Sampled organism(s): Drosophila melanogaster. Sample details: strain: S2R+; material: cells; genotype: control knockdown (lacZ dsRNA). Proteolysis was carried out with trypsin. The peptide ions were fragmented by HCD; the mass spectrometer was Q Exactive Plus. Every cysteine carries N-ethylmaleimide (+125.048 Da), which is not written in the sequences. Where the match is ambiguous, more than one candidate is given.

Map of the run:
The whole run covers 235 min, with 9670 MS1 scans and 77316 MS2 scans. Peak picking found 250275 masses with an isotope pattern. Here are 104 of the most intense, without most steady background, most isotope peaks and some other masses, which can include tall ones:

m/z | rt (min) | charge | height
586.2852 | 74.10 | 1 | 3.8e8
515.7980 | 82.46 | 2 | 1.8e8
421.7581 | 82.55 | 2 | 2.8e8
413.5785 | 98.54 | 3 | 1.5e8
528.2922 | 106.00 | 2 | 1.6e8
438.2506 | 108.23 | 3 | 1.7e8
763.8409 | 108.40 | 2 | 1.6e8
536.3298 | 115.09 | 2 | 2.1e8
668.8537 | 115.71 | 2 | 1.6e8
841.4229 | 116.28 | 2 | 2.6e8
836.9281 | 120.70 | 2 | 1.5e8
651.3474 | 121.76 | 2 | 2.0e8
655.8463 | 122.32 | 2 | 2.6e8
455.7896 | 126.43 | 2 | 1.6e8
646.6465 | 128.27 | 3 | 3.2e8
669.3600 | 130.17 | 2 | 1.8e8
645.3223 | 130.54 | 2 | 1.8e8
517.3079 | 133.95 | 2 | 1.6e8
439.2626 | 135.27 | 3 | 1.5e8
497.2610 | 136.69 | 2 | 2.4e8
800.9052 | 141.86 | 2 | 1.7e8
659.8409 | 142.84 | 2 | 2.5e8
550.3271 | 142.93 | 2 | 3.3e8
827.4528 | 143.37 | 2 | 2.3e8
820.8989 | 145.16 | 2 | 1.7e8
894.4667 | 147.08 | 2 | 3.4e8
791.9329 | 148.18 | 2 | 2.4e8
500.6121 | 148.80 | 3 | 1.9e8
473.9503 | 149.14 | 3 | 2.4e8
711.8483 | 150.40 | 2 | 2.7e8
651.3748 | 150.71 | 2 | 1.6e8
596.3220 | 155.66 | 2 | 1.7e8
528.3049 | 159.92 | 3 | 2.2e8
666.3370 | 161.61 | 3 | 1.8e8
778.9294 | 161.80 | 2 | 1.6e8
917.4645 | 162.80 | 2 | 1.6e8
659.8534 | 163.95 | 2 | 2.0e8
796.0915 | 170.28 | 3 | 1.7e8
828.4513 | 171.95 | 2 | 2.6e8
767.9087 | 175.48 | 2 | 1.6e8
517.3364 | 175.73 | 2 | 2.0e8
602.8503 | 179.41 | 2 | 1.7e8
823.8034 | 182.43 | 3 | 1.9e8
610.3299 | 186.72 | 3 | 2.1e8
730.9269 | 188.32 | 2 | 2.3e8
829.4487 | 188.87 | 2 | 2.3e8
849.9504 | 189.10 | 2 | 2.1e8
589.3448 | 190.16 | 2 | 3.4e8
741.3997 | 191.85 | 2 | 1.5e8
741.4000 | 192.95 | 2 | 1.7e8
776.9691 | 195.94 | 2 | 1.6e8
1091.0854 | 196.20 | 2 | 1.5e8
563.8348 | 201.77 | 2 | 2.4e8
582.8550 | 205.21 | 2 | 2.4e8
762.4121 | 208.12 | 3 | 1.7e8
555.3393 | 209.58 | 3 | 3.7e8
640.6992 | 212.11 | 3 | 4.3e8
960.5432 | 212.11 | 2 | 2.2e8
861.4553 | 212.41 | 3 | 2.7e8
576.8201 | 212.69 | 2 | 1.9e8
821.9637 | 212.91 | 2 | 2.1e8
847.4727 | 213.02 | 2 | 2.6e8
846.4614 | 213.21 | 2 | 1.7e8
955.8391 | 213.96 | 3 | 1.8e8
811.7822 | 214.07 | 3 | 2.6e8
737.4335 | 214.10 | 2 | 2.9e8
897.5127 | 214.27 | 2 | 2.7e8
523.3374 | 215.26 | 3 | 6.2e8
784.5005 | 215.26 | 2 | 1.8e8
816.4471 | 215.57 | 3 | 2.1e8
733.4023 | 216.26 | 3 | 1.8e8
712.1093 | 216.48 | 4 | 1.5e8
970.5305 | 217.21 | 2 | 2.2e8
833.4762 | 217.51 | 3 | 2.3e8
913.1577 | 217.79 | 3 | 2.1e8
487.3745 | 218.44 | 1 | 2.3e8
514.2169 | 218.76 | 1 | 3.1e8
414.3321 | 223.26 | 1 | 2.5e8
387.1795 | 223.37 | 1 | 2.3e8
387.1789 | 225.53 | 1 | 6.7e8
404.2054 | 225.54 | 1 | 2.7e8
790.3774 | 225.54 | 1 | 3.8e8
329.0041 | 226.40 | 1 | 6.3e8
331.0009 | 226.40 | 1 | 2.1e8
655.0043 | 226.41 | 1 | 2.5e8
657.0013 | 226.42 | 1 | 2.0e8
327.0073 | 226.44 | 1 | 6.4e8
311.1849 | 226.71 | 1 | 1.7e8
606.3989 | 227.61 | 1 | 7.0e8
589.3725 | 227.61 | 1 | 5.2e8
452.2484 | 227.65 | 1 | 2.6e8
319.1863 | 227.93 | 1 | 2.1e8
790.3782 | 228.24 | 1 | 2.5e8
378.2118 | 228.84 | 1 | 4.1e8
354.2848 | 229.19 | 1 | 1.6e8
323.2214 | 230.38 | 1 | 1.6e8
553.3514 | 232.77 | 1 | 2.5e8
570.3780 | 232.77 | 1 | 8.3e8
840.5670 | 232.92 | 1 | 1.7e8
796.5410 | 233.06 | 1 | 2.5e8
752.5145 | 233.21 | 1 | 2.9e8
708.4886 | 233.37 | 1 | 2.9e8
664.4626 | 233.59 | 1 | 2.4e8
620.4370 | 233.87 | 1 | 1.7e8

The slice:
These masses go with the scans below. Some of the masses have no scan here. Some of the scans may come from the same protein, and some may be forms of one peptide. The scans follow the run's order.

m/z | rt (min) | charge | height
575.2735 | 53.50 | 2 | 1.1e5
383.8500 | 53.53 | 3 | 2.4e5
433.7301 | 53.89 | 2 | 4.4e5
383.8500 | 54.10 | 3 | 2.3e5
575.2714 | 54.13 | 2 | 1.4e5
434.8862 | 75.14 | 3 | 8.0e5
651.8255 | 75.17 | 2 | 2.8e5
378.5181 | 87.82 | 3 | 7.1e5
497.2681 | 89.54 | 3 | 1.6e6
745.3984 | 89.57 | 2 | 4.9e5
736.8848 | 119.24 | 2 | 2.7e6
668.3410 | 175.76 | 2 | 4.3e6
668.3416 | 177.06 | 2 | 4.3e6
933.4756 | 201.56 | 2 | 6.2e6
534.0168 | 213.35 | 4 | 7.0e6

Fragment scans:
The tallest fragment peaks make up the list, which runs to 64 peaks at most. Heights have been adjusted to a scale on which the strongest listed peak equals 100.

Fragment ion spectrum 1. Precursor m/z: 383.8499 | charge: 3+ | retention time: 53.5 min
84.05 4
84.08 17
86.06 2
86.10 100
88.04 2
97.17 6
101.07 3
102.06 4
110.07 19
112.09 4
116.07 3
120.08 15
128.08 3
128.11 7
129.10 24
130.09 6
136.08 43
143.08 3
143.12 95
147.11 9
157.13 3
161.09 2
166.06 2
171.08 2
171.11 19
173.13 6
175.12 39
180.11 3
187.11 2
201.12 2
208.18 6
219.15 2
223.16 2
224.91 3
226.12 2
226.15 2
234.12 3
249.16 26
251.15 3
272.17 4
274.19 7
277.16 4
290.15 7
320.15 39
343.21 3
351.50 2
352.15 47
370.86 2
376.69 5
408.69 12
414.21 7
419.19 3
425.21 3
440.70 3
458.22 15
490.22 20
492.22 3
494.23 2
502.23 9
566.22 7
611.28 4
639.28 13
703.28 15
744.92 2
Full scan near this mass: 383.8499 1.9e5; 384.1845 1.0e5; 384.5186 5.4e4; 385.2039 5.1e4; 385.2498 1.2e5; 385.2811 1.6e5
Peak assignments: {"175.12": "y1", "290.15": "y2", "419.19": "y3", "566.22": "y4", "703.28": "y5", "352.15": "y5 2+", "408.69": "y6 2+", "490.22": "y7 2+", "171.11": "b2", "502.23": "y4-CH4SO", "639.28": "y5-CH4SO", "320.15": "y5-CH4SO 2+", "376.69": "y6-CH4SO 2+", "458.22": "y7-CH4SO 2+", "143.12": "a2", "223.16": "IH-CO internal", "249.16": "LY-CO internal", "251.15": "IH internal", "277.16": "LY internal", "414.21": "YIH internal", "84.05": "immonium E-H2O", "86.10": "immonium L/I", "88.04": "immonium D", "102.06": "immonium E", "110.07": "immonium H", "112.09": "immonium R-NH3", "136.08": "immonium Y"}
Rank 1: GLYIHM(+15.99)EDR (almost certain, 99%)

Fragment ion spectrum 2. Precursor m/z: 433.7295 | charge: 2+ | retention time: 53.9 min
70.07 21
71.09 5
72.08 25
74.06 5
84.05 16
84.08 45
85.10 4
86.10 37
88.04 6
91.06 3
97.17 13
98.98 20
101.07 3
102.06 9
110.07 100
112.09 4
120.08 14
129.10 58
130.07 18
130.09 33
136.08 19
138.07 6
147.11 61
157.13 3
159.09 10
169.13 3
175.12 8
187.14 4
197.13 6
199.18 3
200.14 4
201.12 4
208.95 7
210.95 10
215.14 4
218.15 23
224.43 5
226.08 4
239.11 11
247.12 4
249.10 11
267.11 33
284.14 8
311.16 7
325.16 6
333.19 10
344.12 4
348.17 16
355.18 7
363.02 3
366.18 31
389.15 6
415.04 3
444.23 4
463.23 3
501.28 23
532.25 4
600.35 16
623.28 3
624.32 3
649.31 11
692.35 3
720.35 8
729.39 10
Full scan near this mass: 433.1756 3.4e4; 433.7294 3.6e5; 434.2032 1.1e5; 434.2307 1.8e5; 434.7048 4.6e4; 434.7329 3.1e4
Peak assignments: {"147.11": "y1", "218.15": "y2", "501.28": "y4", "600.35": "y5", "729.39": "y6", "267.11": "b2", "366.18": "b3", "463.23": "b4", "649.31": "b5", "325.16": "b5 2+", "720.35": "b6", "129.10": "y1-H2O", "130.09": "y1-NH3", "200.14": "y2-H2O", "201.12": "y2-NH3", "249.10": "b2-H2O", "348.17": "b3-H2O", "239.11": "a2", "692.35": "a6", "169.13": "VP-CO internal", "197.13": "VP internal", "284.14": "PW internal", "355.18": "PWA internal", "70.07": "immonium P", "72.08": "immonium V", "84.05": "immonium E-H2O", "84.08": "immonium K-NH3", "102.06": "immonium E", "110.07": "immonium H", "159.09": "immonium W"}
Rank 1: HEVPWAK (almost certain, 99%)

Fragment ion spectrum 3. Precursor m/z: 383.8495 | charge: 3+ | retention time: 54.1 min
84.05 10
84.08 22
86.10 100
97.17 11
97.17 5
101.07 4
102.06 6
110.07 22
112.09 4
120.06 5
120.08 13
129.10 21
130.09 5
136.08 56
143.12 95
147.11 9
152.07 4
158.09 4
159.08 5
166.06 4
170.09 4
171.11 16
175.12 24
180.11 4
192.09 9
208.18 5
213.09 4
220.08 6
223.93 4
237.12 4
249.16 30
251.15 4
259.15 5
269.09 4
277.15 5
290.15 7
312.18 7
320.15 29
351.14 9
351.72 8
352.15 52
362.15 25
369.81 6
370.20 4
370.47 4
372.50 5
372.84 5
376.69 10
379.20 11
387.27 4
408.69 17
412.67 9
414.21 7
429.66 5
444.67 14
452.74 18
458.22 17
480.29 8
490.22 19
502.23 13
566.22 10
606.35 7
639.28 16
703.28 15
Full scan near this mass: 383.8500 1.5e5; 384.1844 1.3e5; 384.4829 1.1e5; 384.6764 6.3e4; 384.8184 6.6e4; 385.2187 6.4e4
The same precursor as scan 1. Recurring here: scan 1's b2, y1, y2, y4, y5, y5 2+, y6 2+ and y7 2+.
Peak assignments: {"175.12": "y1", "290.15": "y2", "566.22": "y4", "703.28": "y5", "352.15": "y5 2+", "408.69": "y6 2+", "490.22": "y7 2+", "171.11": "b2", "158.09": "y1-NH3", "502.23": "y4-CH4SO", "639.28": "y5-CH4SO", "320.15": "y5-CH4SO 2+", "376.69": "y6-CH4SO 2+", "458.22": "y7-CH4SO 2+", "143.12": "a2", "249.16": "LY-CO internal", "251.15": "IH internal", "277.15": "LY internal", "414.21": "YIH internal", "84.05": "immonium E-H2O", "86.10": "immonium L/I", "102.06": "immonium E", "110.07": "immonium H", "112.09": "immonium R-NH3", "136.08": "immonium Y"}
Rank 1: GLYIHM(+15.99)EDR (almost certain, 99%)

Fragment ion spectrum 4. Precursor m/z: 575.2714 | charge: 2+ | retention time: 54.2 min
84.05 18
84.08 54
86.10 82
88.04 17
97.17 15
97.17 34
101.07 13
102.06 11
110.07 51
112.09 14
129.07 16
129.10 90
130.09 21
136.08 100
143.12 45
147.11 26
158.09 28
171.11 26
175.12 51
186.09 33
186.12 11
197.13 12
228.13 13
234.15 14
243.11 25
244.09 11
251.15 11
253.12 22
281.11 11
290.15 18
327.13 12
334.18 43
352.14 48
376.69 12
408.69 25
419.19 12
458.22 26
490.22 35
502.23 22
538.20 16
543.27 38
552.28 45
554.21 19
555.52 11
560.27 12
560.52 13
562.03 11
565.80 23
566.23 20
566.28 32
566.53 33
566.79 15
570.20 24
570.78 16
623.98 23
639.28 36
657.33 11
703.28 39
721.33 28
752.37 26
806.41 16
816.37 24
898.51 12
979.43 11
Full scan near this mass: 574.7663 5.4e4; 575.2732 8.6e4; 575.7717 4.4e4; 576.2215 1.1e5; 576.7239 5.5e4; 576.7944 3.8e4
Same neutral mass as scan 1, at another charge. Recurring here: that scan's y1, y2, y3, y4, y5, y5 2+, y6 2+ and y7 2+.
Peak assignments: {"175.12": "y1", "290.15": "y2", "419.19": "y3", "566.23": "y4", "703.28": "y5", "352.14": "y5 2+", "816.37": "y6", "408.69": "y6 2+", "979.43": "y7", "490.22": "y7 2+", "171.11": "b2", "334.18": "b3", "158.09": "y1-NH3", "502.23": "y4-CH4SO", "639.28": "y5-CH4SO", "752.37": "y6-CH4SO", "376.69": "y6-CH4SO 2+", "458.22": "y7-CH4SO 2+", "143.12": "a2", "543.27": "prec-CH4SO 2+", "84.05": "immonium E-H2O", "86.10": "immonium L/I", "88.04": "immonium D", "102.06": "immonium E", "110.07": "immonium H", "112.09": "immonium R-NH3", "136.08": "immonium Y"}
Rank 1: GLYIHM(+15.99)EDR (almost certain, 99%)

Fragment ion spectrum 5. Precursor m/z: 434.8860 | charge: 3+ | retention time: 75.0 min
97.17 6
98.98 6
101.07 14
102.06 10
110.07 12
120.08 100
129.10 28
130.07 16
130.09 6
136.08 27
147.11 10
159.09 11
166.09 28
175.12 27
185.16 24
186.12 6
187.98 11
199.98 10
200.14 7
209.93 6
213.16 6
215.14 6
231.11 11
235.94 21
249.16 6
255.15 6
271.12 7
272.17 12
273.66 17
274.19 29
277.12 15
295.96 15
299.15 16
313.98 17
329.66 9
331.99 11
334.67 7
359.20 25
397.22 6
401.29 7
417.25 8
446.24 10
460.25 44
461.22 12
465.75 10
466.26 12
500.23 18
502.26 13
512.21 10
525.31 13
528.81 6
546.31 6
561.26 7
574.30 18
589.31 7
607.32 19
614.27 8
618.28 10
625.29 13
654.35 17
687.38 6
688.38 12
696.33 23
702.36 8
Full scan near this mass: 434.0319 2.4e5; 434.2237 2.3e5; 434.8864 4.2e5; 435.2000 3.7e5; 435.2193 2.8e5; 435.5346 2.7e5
Peak assignments: {"175.12": "y1", "272.17": "y2", "359.20": "y3", "460.25": "y4", "607.32": "y5", "512.21": "b5", "625.29": "b6", "696.33": "b7", "255.15": "y2-NH3", "589.31": "y5-H2O", "102.06": "immonium E", "110.07": "immonium H", "120.08": "immonium F"}
Rank 1: SGTHELAFTSPR (almost certain, 99%)
Further peaks fit a co-eluting peptide: MRPDWGDGDVR (3+, m/z 435.20): y2 274.19, y4 446.24, b4 500.23, y5 561.26, y6 618.28

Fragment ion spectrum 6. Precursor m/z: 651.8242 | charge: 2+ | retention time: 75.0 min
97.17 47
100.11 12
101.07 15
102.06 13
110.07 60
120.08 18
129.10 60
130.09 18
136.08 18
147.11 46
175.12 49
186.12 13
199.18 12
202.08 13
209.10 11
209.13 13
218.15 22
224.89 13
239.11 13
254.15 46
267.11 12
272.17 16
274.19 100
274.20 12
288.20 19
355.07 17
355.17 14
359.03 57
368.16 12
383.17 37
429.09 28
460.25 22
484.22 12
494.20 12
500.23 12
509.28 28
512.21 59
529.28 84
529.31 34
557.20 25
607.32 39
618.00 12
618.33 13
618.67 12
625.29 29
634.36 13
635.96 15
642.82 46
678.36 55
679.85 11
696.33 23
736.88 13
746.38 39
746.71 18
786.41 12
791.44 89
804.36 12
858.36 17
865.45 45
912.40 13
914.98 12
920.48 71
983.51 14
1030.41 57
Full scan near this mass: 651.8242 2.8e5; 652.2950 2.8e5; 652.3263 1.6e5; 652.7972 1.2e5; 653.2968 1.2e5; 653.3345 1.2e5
The same neutral mass as scan 5, in a different charge state and at about the same time. The peaks in common include scan 5's b5, b6, b7, y1, y2, y4 and y5.
Peak assignments: {"175.12": "y1", "272.17": "y2", "460.25": "y4", "607.32": "y5", "678.36": "y6", "791.44": "y7", "920.48": "y8", "529.28": "y9 2+", "383.17": "b4", "512.21": "b5", "625.29": "b6", "696.33": "b7", "494.20": "b5-H2O", "355.17": "a4", "484.22": "a5", "642.82": "prec-H2O 2+", "368.16": "THE internal", "102.06": "immonium E", "110.07": "immonium H", "120.08": "immonium F"}
Rank 1: SGTHELAFTSPR (almost certain, 99%)
Further peaks fit a co-eluting peptide: MRPDWGDGDVR (2+, m/z 652.29): y2 274.19, b4 500.23, y7 804.36, b7 858.36, b9 1030.41

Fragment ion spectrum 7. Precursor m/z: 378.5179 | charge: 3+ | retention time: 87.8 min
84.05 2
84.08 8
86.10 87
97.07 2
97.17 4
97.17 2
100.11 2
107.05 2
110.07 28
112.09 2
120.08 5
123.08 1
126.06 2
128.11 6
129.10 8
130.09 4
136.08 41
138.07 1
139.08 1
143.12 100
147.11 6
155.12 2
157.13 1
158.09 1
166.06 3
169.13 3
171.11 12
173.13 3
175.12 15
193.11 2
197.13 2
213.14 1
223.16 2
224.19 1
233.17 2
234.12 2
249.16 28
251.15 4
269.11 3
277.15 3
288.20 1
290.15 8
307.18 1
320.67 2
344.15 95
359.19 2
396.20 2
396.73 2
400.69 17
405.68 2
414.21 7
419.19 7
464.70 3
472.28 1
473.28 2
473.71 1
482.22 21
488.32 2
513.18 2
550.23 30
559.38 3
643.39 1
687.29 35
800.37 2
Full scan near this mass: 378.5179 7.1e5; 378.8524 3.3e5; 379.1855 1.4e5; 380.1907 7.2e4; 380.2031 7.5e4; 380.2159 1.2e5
Compared with scan 3, this peptide measures about 15.99 Da lighter. The peaks in common include that scan's b2, y1 and y2. Moved by the same mass, divided by the ion's charge: scan 3's y4 to 550.23, y5 to 687.29, y5 2+ to 344.15, y6 2+ to 400.69, y7 2+ to 482.22.
Peak assignments: {"175.12": "y1", "290.15": "y2", "419.19": "y3", "550.23": "y4", "687.29": "y5", "344.15": "y5 2+", "800.37": "y6", "400.69": "y6 2+", "482.22": "y7 2+", "171.11": "b2", "158.09": "y1-NH3", "473.71": "y7-NH3 2+", "143.12": "a2", "223.16": "IH-CO internal", "249.16": "LY-CO internal", "251.15": "IH internal", "269.11": "HM internal", "277.15": "LY internal", "414.21": "YIH internal", "513.18": "HMED internal", "84.05": "immonium E-H2O", "86.10": "immonium L/I", "110.07": "immonium H", "112.09": "immonium R-NH3", "136.08": "immonium Y"}
Rank 1: GLYIHMEDR (almost certain, 99%)

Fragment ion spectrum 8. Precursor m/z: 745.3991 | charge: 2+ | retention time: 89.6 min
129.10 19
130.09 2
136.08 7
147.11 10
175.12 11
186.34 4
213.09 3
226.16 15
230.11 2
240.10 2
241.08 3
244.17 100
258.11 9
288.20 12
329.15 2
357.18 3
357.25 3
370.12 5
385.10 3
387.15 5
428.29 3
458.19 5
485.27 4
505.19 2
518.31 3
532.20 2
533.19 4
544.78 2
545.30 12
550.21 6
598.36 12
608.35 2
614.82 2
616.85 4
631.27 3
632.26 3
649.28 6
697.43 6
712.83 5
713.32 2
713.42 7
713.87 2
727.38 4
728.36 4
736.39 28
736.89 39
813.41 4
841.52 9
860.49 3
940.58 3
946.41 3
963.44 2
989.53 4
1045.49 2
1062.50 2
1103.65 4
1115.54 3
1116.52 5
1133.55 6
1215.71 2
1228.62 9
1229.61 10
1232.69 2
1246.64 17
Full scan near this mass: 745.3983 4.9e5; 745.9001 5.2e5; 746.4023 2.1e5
Peak assignments: {"147.11": "y1", "244.17": "y2", "357.25": "y3", "428.29": "y4", "713.42": "y7", "841.52": "y8", "940.58": "y9", "1103.65": "y10", "1232.69": "y11", "616.85": "y11 2+", "258.11": "b2", "387.15": "b3", "550.21": "b4", "649.28": "b5", "963.44": "b8", "1062.50": "b9", "1133.55": "b10", "1246.64": "b11", "129.10": "y1-H2O", "130.09": "y1-NH3", "226.16": "y2-H2O", "240.10": "b2-H2O", "241.08": "b2-NH3", "370.12": "b3-NH3", "532.20": "b4-H2O", "533.19": "b4-NH3", "631.27": "b5-H2O", "632.26": "b5-NH3", "946.41": "b8-NH3", "1045.49": "b9-NH3", "1115.54": "b10-H2O", "1116.52": "b10-NH3", "1228.62": "b11-H2O", "1229.61": "b11-NH3", "614.82": "b11-H2O 2+", "230.11": "a2", "736.39": "prec-H2O 2+", "736.89": "prec-NH3 2+", "357.18": "GEVA internal", "136.08": "immonium Y"}
Rank 1: QEEYVKGEVAIPK (almost certain, 99%)

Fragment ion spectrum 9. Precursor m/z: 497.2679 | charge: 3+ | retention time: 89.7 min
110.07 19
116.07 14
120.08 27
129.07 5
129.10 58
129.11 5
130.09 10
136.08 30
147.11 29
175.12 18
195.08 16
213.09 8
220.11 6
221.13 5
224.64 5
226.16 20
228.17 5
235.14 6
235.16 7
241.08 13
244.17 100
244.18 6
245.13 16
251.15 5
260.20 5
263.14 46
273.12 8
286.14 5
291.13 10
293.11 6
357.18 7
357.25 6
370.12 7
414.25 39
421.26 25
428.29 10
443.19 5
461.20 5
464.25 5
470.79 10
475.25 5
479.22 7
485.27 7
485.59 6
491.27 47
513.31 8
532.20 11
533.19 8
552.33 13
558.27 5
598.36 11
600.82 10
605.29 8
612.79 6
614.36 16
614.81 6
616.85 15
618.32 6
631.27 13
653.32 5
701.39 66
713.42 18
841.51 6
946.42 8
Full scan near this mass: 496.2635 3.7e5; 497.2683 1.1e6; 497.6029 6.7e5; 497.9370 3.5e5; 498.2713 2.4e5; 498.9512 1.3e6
Same neutral mass as scan 8, in a different charge state and at about the same time. The peaks in common include that scan's y1, y2, y3, y4, y7, y8 and y11 2+.
Peak assignments: {"147.11": "y1", "244.17": "y2", "357.25": "y3", "428.29": "y4", "713.42": "y7", "841.51": "y8", "421.26": "y8 2+", "470.79": "y9 2+", "552.33": "y10 2+", "616.85": "y11 2+", "129.10": "y1-H2O", "130.09": "y1-NH3", "226.16": "y2-H2O", "241.08": "b2-NH3", "370.12": "b3-NH3", "532.20": "b4-H2O", "533.19": "b4-NH3", "631.27": "b5-H2O", "946.42": "b8-NH3", "558.27": "b10-H2O 2+", "614.81": "b11-H2O 2+", "491.27": "prec-H2O 3+", "228.17": "VK internal", "235.14": "YV-CO internal", "263.14": "YV internal", "286.14": "GEV internal", "293.11": "EY internal", "357.18": "GEVA internal", "136.08": "immonium Y"}
Rank 1: QEEYVKGEVAIPK (almost certain, 99%)

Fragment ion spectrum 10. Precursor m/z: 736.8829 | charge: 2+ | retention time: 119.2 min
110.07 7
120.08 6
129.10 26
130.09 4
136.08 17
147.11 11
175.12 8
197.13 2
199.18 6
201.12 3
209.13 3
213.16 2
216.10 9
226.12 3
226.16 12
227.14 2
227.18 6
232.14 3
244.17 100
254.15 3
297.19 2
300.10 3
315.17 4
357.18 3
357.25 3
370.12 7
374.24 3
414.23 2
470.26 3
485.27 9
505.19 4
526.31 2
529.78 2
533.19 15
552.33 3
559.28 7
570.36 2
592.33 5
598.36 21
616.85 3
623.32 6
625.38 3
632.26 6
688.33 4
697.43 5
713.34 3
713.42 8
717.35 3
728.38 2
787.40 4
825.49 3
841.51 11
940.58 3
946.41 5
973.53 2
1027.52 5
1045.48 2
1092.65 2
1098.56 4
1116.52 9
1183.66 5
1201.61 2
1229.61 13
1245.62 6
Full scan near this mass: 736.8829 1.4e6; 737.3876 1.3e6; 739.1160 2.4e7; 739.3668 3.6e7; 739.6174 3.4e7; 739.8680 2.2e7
Relative to scan 9, the neutral mass is about 17.03 Da lighter. Shared peaks include that scan's y1, y2, y3, y7, y8, y10 2+ and y11 2+.
Peak assignments: {"147.11": "y1", "244.17": "y2", "357.25": "y3", "713.42": "y7", "841.51": "y8", "940.58": "y9", "552.33": "y10 2+", "616.85": "y11 2+", "370.12": "b3", "533.19": "b4", "632.26": "b5", "946.41": "b8", "1045.48": "b9", "1116.52": "b10", "1229.61": "b11", "129.10": "y1-H2O", "130.09": "y1-NH3", "226.16": "y2-H2O", "227.14": "y2-NH3", "505.19": "a4", "1201.61": "a11", "728.38": "prec-NH3 2+", "315.17": "KGE internal", "357.18": "GEVA internal", "414.23": "VKGE internal", "136.08": "immonium Y"}
Rank 1: (-17.03)-QEEYVKGEVAIPK (almost certain, 99%)

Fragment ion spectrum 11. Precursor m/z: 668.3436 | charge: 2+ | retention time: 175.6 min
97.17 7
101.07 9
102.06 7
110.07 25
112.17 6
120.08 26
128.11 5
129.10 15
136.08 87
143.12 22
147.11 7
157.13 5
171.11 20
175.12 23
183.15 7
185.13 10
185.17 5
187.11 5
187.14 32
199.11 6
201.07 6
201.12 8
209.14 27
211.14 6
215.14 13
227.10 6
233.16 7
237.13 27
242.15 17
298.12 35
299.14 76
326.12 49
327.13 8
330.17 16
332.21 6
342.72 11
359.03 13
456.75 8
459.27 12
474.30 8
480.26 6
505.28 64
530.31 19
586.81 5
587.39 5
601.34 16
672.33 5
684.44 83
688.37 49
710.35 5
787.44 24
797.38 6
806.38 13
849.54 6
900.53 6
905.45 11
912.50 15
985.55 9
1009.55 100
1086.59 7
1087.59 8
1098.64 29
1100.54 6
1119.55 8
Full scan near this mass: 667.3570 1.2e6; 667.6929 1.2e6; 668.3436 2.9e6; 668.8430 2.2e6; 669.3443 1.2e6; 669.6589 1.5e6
Peak assignments: {"175.12": "y1", "474.30": "y4", "587.39": "y5", "684.44": "y6", "342.72": "y6 2+", "912.50": "y7", "456.75": "y7 2+", "1009.55": "y8", "505.28": "y8 2+", "586.81": "y9 2+", "327.13": "b2", "299.14": "a2", "183.15": "PL-CO internal", "187.11": "SV internal", "201.12": "IS internal", "211.14": "PL internal", "298.12": "PC-CO internal", "326.12": "PC internal", "136.08": "immonium Y"}
Rank 1: YYPCPLISVR (almost certain, 99%)
Further peaks fit a co-eluting peptide: AVAAGTSNLQADIVSAANLGR (3+, m/z 667.02): b2 171.11, b3 242.15, y4 459.27, y5 530.31, y6 601.34, b8 672.33, y7 688.37, y8 787.44, y9 900.53, y11 1086.59

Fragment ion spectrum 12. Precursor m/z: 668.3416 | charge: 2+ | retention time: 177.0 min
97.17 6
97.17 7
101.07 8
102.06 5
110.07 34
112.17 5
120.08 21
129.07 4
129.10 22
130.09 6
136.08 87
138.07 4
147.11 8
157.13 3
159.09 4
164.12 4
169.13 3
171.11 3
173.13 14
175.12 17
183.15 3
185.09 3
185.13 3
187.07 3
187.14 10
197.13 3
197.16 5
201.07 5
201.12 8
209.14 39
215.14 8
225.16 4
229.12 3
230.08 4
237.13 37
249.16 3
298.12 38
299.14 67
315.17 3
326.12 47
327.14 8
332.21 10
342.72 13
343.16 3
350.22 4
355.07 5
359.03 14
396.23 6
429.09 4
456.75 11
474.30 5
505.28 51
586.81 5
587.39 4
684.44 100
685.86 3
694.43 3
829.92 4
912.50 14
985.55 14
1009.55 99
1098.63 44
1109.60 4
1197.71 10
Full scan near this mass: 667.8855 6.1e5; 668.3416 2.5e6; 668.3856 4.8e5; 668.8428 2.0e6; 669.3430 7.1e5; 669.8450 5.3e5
The same precursor as scan 11. Shared peaks include that scan's y5, y6, y6 2+, y7, y7 2+, y8, y8 2+ and y9 2+.
Peak assignments: {"175.12": "y1", "474.30": "y4", "587.39": "y5", "684.44": "y6", "342.72": "y6 2+", "912.50": "y7", "456.75": "y7 2+", "1009.55": "y8", "505.28": "y8 2+", "586.81": "y9 2+", "327.14": "b2", "299.14": "a2", "173.13": "IS-CO internal", "201.12": "IS internal", "298.12": "PC-CO internal", "326.12": "PC internal", "136.08": "immonium Y"}
Rank 1: YYPCPLISVR (almost certain, 99%)

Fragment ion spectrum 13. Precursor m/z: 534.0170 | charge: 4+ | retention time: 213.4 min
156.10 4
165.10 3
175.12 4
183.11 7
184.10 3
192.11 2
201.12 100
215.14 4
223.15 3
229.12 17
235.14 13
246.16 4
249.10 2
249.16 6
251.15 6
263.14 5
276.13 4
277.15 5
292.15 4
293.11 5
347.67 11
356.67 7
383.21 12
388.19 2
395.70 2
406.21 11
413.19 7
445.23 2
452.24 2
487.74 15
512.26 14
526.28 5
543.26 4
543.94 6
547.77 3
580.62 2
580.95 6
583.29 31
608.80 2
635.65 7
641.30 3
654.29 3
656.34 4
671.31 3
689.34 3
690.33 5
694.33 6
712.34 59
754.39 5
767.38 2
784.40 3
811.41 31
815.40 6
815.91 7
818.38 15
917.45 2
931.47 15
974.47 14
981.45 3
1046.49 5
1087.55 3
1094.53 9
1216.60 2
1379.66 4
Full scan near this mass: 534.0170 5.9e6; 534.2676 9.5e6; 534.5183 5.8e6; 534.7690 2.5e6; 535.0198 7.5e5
Peak assignments: {"175.12": "y1", "246.16": "y2", "383.21": "y3", "192.11": "y3 2+", "512.26": "y4", "583.29": "y5", "292.15": "y5 2+", "712.34": "y6", "356.67": "y6 2+", "811.41": "y7", "406.21": "y7 2+", "974.47": "y8", "487.74": "y8 2+", "1087.55": "y9", "1216.60": "y10", "608.80": "y10 2+", "1379.66": "y11", "690.33": "y11 2+", "815.40": "y13 2+", "543.94": "y13 3+", "635.65": "y15 3+", "229.12": "b2", "641.30": "b5", "754.39": "b6", "917.45": "b7", "1046.49": "b8", "694.33": "y6-H2O", "347.67": "y6-H2O 2+", "201.12": "a2", "223.15": "HL-CO internal", "235.14": "YV-CO internal", "249.16": "LY-CO internal", "251.15": "HL internal", "263.14": "YV internal", "276.13": "FQ internal", "277.15": "LY internal", "293.11": "YE internal", "413.19": "FQH internal", "526.28": "LFQH internal", "543.26": "HLYE internal", "815.91": "y13 2+ 13C"}
Rank 1: DLFQHLYEIYVEAEHAR (almost certain, 99%)

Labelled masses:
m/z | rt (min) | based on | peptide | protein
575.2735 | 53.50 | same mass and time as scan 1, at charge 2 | GLYIHM(+15.99)EDR | Sara
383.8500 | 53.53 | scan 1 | GLYIHM(+15.99)EDR | Sara
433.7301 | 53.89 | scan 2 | HEVPWAK | Sara
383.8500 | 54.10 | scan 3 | GLYIHM(+15.99)EDR | Sara
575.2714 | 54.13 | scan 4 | GLYIHM(+15.99)EDR | Sara
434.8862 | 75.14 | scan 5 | SGTHELAFTSPR | Sara
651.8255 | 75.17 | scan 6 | SGTHELAFTSPR | Sara
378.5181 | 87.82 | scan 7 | GLYIHMEDR | Sara
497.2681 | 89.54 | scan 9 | QEEYVKGEVAIPK | Sara
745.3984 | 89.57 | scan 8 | QEEYVKGEVAIPK | Sara
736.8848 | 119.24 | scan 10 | (-17.03)-QEEYVKGEVAIPK | Sara
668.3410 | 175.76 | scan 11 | YYPCPLISVR | Sara
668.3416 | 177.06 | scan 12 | YYPCPLISVR | Sara
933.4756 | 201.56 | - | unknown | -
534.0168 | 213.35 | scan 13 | DLFQHLYEIYVEAEHAR | Sara

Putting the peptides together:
- Scans 1, 2, 3, 4, 5, 6, 7, 8, 9, 10, 11, 12 and 13: 6 peptides of Zinc finger FYVE domain-containing protein (Sara, Q960V6). These scans cover residues 890-931, 973-979, 995-1004 and 1036-1044 of its 1343 residues.